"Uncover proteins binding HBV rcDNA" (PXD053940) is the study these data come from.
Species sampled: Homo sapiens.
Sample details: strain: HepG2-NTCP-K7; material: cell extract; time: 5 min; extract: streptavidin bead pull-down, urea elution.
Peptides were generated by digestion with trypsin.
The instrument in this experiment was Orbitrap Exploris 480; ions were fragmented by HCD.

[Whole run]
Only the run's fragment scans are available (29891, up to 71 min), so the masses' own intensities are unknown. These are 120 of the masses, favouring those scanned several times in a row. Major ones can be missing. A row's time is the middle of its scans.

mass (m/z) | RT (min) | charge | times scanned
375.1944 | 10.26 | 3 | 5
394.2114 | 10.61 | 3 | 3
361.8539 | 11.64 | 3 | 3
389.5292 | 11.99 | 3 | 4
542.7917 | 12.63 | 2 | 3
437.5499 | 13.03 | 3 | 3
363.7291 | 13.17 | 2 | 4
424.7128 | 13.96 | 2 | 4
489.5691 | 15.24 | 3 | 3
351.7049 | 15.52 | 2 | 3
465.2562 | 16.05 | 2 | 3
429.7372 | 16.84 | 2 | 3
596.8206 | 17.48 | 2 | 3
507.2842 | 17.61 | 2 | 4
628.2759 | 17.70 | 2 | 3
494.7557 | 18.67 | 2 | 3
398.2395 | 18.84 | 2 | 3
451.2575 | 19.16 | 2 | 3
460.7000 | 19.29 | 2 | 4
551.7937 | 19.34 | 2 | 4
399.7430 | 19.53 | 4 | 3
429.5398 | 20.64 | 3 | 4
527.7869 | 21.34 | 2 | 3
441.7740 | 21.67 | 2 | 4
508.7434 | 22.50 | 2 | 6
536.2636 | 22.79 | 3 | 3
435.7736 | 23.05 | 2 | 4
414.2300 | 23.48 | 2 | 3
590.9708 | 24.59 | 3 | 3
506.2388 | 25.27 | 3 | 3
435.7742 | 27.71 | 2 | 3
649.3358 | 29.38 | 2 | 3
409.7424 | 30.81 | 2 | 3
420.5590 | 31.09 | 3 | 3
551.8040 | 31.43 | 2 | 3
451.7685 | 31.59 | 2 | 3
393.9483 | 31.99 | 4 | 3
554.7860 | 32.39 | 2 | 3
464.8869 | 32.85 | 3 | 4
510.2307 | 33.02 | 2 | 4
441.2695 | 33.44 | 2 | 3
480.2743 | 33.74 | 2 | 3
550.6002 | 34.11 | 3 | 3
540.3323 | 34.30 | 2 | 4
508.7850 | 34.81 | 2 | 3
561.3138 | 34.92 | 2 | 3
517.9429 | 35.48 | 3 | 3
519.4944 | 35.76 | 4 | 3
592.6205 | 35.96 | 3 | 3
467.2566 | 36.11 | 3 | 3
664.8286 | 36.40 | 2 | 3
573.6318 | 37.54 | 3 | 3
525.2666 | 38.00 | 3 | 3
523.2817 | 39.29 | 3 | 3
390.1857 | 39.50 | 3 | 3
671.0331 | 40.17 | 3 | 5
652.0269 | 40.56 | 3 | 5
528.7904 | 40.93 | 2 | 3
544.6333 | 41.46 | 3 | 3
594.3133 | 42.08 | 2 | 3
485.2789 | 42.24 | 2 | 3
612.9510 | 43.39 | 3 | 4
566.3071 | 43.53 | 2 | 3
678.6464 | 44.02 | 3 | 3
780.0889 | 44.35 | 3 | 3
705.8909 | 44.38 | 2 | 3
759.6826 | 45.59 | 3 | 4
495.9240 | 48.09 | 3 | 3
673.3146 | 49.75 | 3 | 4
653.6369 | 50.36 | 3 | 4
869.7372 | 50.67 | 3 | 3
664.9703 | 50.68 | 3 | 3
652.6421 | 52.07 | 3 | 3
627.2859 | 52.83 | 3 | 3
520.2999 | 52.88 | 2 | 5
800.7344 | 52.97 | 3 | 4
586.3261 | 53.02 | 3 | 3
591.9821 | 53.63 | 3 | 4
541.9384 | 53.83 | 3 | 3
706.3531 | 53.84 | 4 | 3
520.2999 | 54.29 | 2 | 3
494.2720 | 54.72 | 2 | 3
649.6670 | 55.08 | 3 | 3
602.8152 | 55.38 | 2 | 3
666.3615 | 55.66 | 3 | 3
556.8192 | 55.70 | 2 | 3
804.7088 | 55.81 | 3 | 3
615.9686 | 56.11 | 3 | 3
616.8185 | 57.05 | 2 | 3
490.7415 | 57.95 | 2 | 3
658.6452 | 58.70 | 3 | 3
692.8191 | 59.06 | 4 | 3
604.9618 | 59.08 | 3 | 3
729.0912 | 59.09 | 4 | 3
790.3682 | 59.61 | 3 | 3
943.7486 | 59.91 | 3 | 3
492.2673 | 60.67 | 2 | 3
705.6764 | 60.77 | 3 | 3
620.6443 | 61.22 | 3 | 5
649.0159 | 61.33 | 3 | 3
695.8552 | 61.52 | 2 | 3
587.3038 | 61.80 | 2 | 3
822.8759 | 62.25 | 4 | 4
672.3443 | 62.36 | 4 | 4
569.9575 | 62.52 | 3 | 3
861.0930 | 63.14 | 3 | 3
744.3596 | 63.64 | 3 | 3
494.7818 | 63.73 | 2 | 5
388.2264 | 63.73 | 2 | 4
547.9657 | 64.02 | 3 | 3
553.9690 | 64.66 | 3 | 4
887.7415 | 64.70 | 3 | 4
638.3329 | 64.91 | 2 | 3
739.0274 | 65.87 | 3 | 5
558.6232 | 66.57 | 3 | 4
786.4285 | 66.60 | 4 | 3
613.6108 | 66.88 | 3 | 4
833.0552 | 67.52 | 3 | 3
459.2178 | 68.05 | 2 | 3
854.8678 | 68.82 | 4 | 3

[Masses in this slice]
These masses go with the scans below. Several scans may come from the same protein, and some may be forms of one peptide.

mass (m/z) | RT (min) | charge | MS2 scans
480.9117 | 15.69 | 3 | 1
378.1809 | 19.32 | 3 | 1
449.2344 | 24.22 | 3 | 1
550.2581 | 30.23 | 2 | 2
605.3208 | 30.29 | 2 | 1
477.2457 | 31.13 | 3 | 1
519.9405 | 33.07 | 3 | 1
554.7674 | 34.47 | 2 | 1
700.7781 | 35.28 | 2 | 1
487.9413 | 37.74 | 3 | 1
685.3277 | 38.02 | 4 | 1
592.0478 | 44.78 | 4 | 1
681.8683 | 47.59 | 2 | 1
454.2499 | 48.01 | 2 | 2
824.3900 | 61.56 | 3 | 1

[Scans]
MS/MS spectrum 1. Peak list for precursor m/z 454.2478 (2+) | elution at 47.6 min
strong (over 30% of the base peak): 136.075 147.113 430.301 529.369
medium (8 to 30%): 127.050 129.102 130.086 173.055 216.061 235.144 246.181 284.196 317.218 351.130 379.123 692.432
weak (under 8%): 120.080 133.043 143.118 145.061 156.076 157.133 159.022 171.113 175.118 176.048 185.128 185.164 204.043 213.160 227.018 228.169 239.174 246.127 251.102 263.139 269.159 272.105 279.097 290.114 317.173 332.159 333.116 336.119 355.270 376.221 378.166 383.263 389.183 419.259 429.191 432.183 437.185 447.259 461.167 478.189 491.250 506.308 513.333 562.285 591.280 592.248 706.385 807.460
Putative peptide: (+43.01)-GDYVLAVK
Confidence: 90%
From: Filamin-B (FLNB, O75369)
Annotated peaks:
- 136.075: imm. Y
- 430.301: y4
- 147.113: y1
- 529.369: y5
- 246.181: y2
- 317.218: y3
- 692.432: y6
- 129.102: y1-18
- 284.196: int(VLA)
- 130.086: y1-17
- 379.123: b3
- 235.144: int(YV-28)
- 216.061: b2
- 351.130: a3
- 185.128: int(LA)
- 251.102: int(DY-28)
- 263.139: int(YV)
- 807.460: y7
- 447.259: int(YVLA)
- 143.118: int(AV-28)
- 478.189: b4
- 213.160: int(VL)
- 378.166: int(DYV)
- 376.221: int(YVL)
- 279.097: int(DY)
- 228.169: y2-18
- 185.164: int(VL-28)
- 491.250: int(DYVL)
- 383.263: int(VLAV)
- 171.113: int(AV)
- 157.133: int(LA-28)
- 591.280: b5

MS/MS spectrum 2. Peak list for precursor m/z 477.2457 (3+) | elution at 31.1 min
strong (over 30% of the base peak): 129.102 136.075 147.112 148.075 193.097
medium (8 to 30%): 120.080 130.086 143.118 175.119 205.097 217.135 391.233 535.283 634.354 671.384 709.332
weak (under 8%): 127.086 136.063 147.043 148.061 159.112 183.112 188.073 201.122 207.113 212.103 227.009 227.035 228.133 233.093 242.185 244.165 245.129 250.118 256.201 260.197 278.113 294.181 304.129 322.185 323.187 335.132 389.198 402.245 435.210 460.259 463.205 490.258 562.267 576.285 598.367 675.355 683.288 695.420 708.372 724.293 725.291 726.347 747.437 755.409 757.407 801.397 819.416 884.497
Putative peptide: (+57.02)-YGGPNHIVGSPFK
Confidence: 70%
Other contenders: something else 30%
From: Filamin-B (FLNB, O75369), if the peptide is right
Annotated peaks:
- 193.097: a1
- 136.075: imm. Y
- 129.102: y1-18
- 147.112: y1
- 130.086: y1-17
- 634.354: y6
- 120.080: imm. F
- 391.233: y3
- 217.135: int(PF-28)
- 535.283: y5
- 294.181: y2
- 747.437: y7
- 278.113: b2
- 212.103: int(PN)
- 683.288: b6
- 884.497: y8
- 245.129: int(PF)
- 335.132: b3
- 250.118: a2
- 460.259: y4-18

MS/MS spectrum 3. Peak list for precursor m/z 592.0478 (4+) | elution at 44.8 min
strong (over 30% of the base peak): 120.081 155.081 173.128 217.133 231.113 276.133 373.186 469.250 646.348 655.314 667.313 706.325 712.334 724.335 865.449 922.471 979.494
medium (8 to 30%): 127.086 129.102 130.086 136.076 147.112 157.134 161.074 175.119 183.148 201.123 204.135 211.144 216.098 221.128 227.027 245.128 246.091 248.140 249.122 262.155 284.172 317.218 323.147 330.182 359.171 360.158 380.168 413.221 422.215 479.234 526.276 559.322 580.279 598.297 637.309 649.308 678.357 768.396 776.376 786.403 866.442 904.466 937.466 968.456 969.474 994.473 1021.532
Putative peptide: unidentified

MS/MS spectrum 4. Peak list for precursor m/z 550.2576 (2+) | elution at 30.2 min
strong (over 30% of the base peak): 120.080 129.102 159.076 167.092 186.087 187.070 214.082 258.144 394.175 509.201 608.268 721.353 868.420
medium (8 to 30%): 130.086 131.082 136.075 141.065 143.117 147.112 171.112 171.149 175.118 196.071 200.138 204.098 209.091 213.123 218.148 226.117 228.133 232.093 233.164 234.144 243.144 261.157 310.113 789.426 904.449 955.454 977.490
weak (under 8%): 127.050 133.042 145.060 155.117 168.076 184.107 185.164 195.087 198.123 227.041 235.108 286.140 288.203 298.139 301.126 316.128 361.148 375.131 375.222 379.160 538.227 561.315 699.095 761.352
Putative peptide: (+57.02)-SSFLVDC(+57.02)SK
Confidence: 85%
Other contenders: something else 15%
From: Filamin-B (FLNB, O75369)
Annotated peaks:
- 120.080: imm. F
- 129.102: y1-18
- 608.268: y5
- 721.353: y6
- 509.201: y4
- 868.420: y7
- 394.175: y3
- 214.082: b2-18
- 147.112: y1
- 232.093: b2
- 130.086: y1-17
- 234.144: y2
- 204.098: a2
- 955.454: y8
- 261.157: int(FL)
- 233.164: int(FL-28)
- 375.131: int(VDC(+57.02))
- 145.060: b1
- 133.042: imm. C(cam)
- 235.108: int(SF)
- 361.148: b3-18
- 379.160: b3

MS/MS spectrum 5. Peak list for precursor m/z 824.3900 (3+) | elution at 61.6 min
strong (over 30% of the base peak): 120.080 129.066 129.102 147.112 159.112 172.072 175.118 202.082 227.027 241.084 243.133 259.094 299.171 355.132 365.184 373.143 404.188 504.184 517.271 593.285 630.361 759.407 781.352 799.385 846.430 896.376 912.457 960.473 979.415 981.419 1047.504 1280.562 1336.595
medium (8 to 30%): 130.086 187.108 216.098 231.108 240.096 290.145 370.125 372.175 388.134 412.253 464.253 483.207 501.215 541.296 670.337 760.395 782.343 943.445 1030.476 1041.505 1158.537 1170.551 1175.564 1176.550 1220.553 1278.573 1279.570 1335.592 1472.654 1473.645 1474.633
Putative peptide: (+43.01)-AGSNMLLIGVHGPTTPC(+57.02)EEVSMK
Confidence: 90%
From: Filamin-B (FLNB, O75369)
Annotated peaks:
- 129.102: y1-18
- 504.184: b5
- 172.072: b2
- 365.184: y3
- 373.143: b4
- 355.132: b4-18
- 147.112: y1
- 979.415: y8
- 593.285: y5
- 1279.570: y11 iso1
- 1041.505: y19-17^2
- 1473.645: y13 iso1
- 1170.551: y22-17^2
- 1335.592: y12
- 1472.654: y13
- 231.108: a3
- 464.253: y4
- 130.086: y1-17
- 1278.573: y11

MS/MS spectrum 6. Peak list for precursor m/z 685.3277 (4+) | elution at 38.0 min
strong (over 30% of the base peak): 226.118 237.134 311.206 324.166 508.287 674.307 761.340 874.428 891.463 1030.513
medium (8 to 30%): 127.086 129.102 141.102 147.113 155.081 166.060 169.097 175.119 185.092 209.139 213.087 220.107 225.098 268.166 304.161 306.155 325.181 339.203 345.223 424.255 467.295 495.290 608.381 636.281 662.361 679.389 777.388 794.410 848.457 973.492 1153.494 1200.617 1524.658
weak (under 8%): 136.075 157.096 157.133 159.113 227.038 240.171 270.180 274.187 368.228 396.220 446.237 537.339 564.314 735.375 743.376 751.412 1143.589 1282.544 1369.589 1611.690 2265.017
Putative peptide: VHSPSGAVEEC(+57.02)HVSELEPDK(+43.01)YAVR
Confidence: 40%
Other contenders: something else 60%
From: Filamin-B (FLNB, O75369), if the peptide is right
Annotated peaks:
- 237.134: b2
- 324.166: b3
- 891.463: y7
- 508.287: y4
- 175.119: y1
- 345.223: y3
- 777.388: y6-17
- 679.389: y5
- 662.361: y5-17
- 209.139: a2
- 794.410: y6
- 1153.494: b11
- 306.155: b3-18
- 136.075: imm. Y
- 274.187: y2
- 446.237: y7^2
- 735.375: b8

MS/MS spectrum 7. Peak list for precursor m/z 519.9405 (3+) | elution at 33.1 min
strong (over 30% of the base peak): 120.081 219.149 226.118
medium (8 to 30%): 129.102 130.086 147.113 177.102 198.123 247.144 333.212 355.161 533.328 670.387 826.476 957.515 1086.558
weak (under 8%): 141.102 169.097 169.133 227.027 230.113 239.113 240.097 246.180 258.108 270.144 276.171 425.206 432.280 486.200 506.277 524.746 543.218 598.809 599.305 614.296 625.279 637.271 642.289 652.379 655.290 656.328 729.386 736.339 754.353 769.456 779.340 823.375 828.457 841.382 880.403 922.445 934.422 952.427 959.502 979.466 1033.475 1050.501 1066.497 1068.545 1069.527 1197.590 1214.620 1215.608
Putative peptide: FVPQEMGVHTVSVK
Confidence: 99%
From: Filamin-B (FLNB, O75369)
Annotated peaks:
- 120.081: imm. F
- 219.149: a2
- 226.118: int(PQ)
- 147.113: y1
- 1086.558: y10
- 129.102: y1-18
- 130.086: y1-17
- 355.161: int(PQE)
- 247.144: b2
- 670.387: y6
- 533.328: y5
- 198.123: int(PQ-28)
- 826.476: y8
- 957.515: y9
- 333.212: y3
- 432.280: y4
- 246.180: y2
- 642.289: int(PQEMGV)
- 258.108: int(QE)
- 1068.545: y10-18
- 1214.620: y11
- 1197.590: y11-17
- 543.218: int(PQEMG)
- 486.200: int(PQEM)
- 652.379: y6-18
- 769.456: y7
- 230.113: int(QE-28)
- 1069.527: y10-17
- 240.097: int(QE-18)
- 239.113: int(HT)
- 598.809: y11-18^2

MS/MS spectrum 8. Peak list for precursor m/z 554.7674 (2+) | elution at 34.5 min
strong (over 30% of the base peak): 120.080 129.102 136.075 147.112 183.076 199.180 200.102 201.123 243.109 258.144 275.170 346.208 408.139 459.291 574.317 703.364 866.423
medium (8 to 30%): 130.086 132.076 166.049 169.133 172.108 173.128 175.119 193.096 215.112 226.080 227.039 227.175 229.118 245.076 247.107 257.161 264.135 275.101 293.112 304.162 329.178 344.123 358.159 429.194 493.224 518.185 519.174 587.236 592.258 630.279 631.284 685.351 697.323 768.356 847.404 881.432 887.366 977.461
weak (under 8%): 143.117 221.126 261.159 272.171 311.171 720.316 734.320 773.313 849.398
Putative peptide: no confident match

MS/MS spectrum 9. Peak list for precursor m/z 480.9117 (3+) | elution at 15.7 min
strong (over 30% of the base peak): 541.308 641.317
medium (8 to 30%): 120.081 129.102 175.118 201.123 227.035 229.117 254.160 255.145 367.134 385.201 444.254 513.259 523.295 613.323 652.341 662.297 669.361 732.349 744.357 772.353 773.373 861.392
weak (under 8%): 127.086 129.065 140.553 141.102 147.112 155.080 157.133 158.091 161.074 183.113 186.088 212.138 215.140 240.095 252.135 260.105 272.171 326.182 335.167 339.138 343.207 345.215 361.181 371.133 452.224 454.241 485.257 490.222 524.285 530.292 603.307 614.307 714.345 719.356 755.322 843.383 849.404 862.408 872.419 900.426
Putative peptide: RPMQQMQPTAPR
Confidence: 99%
From: RNA-binding protein 33 (RBM33, Q96EV2)
Annotated peaks:
- 541.308: y5
- 641.317: b5
- 513.259: b4
- 772.353: b6
- 175.118: y1
- 613.323: a5
- 254.160: b2
- 744.357: a6
- 652.341: y6-17
- 444.254: y4
- 255.145: y2-17
- 669.361: y6
- 385.201: b3
- 523.295: y5-18
- 343.207: y3
- 272.171: y2
- 524.285: y5-17
- 260.105: int(MQ)
- 900.426: b7
- 872.419: a7
- 326.182: y3-17
- 755.322: b6-17
- 158.091: y1-17

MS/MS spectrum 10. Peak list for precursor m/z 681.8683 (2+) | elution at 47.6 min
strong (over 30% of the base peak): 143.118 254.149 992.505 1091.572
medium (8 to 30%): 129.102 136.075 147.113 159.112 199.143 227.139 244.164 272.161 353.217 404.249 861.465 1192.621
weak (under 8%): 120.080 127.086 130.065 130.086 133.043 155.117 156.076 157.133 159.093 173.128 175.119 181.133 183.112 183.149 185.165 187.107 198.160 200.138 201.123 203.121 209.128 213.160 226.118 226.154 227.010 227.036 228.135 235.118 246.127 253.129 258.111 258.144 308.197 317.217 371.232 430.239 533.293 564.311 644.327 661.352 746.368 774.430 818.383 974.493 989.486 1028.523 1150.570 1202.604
Putative peptide: (+57.02)-LTVMSLQESGLK
Confidence: 80%
Other contenders: something else 20%
From: Filamin-B (FLNB, O75369), if the peptide is right
Annotated peaks:
- 143.118: a1
- 254.149: b2-18
- 992.505: y9
- 1091.572: y10
- 861.465: y8
- 353.217: b3-18
- 1192.621: y11
- 272.161: b2
- 404.249: y4
- 244.164: a2
- 129.102: y1-18
- 147.113: y1
- 533.293: y5
- 661.352: y6
- 774.430: y7
- 130.086: y1-17
- 173.128: int(TV-28)
- 201.123: int(TV)
- 644.327: y6-17
- 317.217: y3
- 183.112: int(TV-18)
- 974.493: y9-18
- 258.144: int(SGL)
- 371.232: b3

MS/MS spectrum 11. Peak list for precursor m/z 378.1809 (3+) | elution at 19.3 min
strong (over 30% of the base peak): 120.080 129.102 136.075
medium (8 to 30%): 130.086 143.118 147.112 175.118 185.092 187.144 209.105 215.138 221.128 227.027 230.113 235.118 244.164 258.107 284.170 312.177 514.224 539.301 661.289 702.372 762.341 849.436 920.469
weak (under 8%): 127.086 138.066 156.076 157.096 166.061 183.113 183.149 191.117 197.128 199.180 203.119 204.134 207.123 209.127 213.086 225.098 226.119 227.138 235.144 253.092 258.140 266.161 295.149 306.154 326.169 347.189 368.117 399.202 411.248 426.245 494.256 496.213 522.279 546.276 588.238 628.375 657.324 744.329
Putative peptide: (+57.02)-AEITFDDHK
Confidence: 70%
Other contenders: something else 30%
From: Filamin-B (FLNB, O75369), if the peptide is right
Annotated peaks:
- 129.102: y1-18
- 120.080: imm. F
- 147.112: y1
- 284.170: y2
- 762.341: y6
- 514.224: y4
- 230.113: a2
- 258.107: b2
- 661.289: y5
- 130.086: y1-17
- 399.202: y3
- 266.161: y2-18
- 744.329: y6-18
- 496.213: y4-18
- 368.117: int(DDH)

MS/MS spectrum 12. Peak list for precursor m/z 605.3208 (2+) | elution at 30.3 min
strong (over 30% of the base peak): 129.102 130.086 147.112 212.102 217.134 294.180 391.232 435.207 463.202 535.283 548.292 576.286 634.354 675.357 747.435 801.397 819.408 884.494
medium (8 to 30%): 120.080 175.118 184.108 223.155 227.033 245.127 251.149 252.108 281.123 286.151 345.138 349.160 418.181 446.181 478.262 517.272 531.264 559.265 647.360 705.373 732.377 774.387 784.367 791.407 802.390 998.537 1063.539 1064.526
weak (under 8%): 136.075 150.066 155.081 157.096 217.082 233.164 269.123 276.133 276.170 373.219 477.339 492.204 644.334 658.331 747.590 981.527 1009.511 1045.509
Putative peptide: GGPNHIVGSPFK
Confidence: 99%
From: Filamin-B (FLNB, O75369)
Annotated peaks:
- 391.232: y3
- 147.112: y1
- 634.354: y6
- 819.408: b9
- 129.102: y1-18
- 130.086: y1-17
- 576.286: b6
- 747.435: y7
- 463.202: b5
- 535.283: y5
- 884.494: y8
- 435.207: a5
- 548.292: y10^2
- 801.397: b9-18
- 294.180: y2
- 675.357: b7
- 217.134: int(PF-28)
- 212.102: b3
- 245.127: int(PF)
- 478.262: y4
- 998.537: y9
- 120.080: imm. F
- 732.377: b8
- 349.160: int(PNH)
- 517.272: y5-18
- 647.360: a7
- 446.181: b5-17
- 791.407: a9
- 251.149: int(HI)
- 184.108: a3
- 252.108: int(NH)
- 559.265: b6-17
- 223.155: int(HI-28)
- 373.219: y3-18
- 276.170: y2-18
- 269.123: int(GPN)
- 155.081: int(GP)
- 1045.509: b11-18
- 658.331: b7-17
- 157.096: int(VG)

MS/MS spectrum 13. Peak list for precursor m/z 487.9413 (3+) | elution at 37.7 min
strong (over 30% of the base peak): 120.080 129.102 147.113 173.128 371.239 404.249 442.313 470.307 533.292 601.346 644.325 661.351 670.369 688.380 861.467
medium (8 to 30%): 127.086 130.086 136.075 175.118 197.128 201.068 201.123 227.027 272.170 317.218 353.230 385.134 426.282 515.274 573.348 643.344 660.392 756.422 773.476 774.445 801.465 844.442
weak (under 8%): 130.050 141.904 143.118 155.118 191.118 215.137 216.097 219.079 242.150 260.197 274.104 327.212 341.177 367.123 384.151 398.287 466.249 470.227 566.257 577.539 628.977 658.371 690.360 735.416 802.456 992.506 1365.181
Putative peptide: RLTVMSLQESGLK
Confidence: 99%
From: Filamin-B (FLNB, O75369)
Annotated peaks:
- 470.307: b4
- 688.380: b6
- 661.351: y6
- 670.369: b6-18
- 601.346: b5
- 147.113: y1
- 644.325: y6-17
- 173.128: int(TV-28)
- 533.292: y5
- 442.313: a4
- 404.249: y4
- 371.239: b3
- 861.467: y8
- 129.102: y1-18
- 130.086: y1-17
- 317.218: y3
- 643.344: y6-18
- 201.123: int(TV)
- 801.465: b7
- 197.128: int(LT-18)
- 353.230: b3-18
- 844.442: y8-17
- 201.068: int(MS-18)
- 756.422: y7-18
- 127.086: b2-17^2
- 242.150: int(LQ)
- 992.506: y9
- 260.197: y2
- 215.137: int(LT)
- 274.104: int(ESG)
- 219.079: int(MS)

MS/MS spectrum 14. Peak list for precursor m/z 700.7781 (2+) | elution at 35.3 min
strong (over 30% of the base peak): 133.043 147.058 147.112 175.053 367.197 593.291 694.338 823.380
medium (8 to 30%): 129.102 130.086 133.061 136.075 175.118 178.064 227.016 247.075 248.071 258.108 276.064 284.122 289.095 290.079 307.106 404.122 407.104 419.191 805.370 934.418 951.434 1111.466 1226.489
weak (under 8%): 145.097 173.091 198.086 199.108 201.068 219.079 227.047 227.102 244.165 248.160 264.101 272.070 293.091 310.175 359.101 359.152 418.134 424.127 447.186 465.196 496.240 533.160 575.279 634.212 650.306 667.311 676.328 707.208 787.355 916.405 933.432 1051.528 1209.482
Putative peptide: (+43.01)-MDC(+57.02)QETPEGYK
Confidence: 85%
Other contenders: something else 15%
From: Filamin-B (FLNB, O75369)
Annotated peaks:
- 593.291: y5
- 694.338: y6
- 175.053: b1
- 823.380: y7
- 367.197: y3
- 147.112: y1
- 147.058: a1
- 133.043: imm. C(cam)
- 934.418: y8-17
- 1226.489: y10
- 951.434: y8
- 290.079: b2
- 289.095: int(C(+57.02)Q)
- 276.064: int(DC(+57.02))
- 129.102: y1-18
- 805.370: y7-18
- 130.086: y1-17
- 284.122: int(PEG)
- 258.108: int(QE)
- 404.122: int(DC(+57.02)Q)
- 248.071: int(DC(+57.02)-28)
- 136.075: imm. Y
- 1111.466: y9
- 272.070: b2-18
- 310.175: y2
- 447.186: int(PEGY)
- 533.160: int(DC(+57.02)QE)
- 575.279: y5-18
- 1209.482: y10-17
- 496.240: y4
- 227.102: int(PE)
- 359.152: int(QET)
- 933.432: y8-18
- 676.328: y6-18
- 199.108: int(TP)
- 707.208: b5

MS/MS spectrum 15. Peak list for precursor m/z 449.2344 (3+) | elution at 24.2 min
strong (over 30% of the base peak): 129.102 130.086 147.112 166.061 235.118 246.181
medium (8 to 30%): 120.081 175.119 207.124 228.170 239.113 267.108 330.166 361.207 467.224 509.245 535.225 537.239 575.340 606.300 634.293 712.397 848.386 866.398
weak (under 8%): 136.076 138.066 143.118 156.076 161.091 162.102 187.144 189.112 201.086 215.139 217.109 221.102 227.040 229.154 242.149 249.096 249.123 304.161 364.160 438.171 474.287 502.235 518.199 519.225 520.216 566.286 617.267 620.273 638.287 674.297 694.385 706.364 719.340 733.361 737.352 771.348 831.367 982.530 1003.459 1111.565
Putative peptide: PHENGVHTIDVK
Confidence: 99%
From: Filamin-B (FLNB, O75369)
Annotated peaks:
- 246.181: y2
- 147.112: y1
- 129.102: y1-18
- 235.118: b2
- 130.086: y1-17
- 634.293: b6
- 467.224: int(HTID)
- 207.124: a2
- 575.340: y5
- 267.108: int(HE)
- 330.166: int(TID)
- 239.113: int(HT)
- 228.170: y2-18
- 535.225: b5
- 606.300: a6
- 712.397: y6
- 361.207: y3
- 187.144: int(TI-28)
- 364.160: b3
- 215.139: int(TI)
- 474.287: y4
- 229.154: y2-17
- 438.171: int(HENG)
- 617.267: b6-17
- 982.530: y9
- 694.385: y6-18
- 518.199: b5-17
- 249.096: int(HE-18)
- 1111.565: y10
- 217.109: b2-18
- 771.348: b7
- 221.102: int(HT-18)

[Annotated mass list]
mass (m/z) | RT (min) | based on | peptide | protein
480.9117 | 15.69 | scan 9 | RPMQQMQPTAPR | RBM33
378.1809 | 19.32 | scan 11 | (+57.02)-AEITFDDHK (uncertain) | FLNB, if the peptide is right
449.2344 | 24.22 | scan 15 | PHENGVHTIDVK | FLNB
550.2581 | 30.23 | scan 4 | (+57.02)-SSFLVDC(+57.02)SK | FLNB
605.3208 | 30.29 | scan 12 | GGPNHIVGSPFK | FLNB
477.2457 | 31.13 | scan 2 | (+57.02)-YGGPNHIVGSPFK (uncertain) | FLNB, if the peptide is right
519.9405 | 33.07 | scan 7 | FVPQEMGVHTVSVK | FLNB
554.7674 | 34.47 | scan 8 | no label | -
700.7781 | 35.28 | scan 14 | (+43.01)-MDC(+57.02)QETPEGYK | FLNB
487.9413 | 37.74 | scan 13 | RLTVMSLQESGLK | FLNB
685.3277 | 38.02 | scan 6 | VHSPSGAVEEC(+57.02)HVSELEPDK(+43.01)YAVR (only a guess) | FLNB, if the peptide is right
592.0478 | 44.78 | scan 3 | no label | -
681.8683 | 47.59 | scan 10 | (+57.02)-LTVMSLQESGLK (uncertain) | FLNB, if the peptide is right
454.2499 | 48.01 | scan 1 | (+43.01)-GDYVLAVK | FLNB
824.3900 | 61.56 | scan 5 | (+43.01)-AGSNMLLIGVHGPTTPC(+57.02)EEVSMK | FLNB

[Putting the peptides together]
- Scans 1, 4, 5, 7, 12, 13, 14 and 15: 8 peptides of Filamin-B (FLNB, O75369). These scans cover residues 2157-2170, 2289-2301, 2349-2360, 2429-2439, 2457-2468, 2531-2562 and 2579-2586 of its 2602 residues. Scans 2, 6, 10 and 11 may belong here too.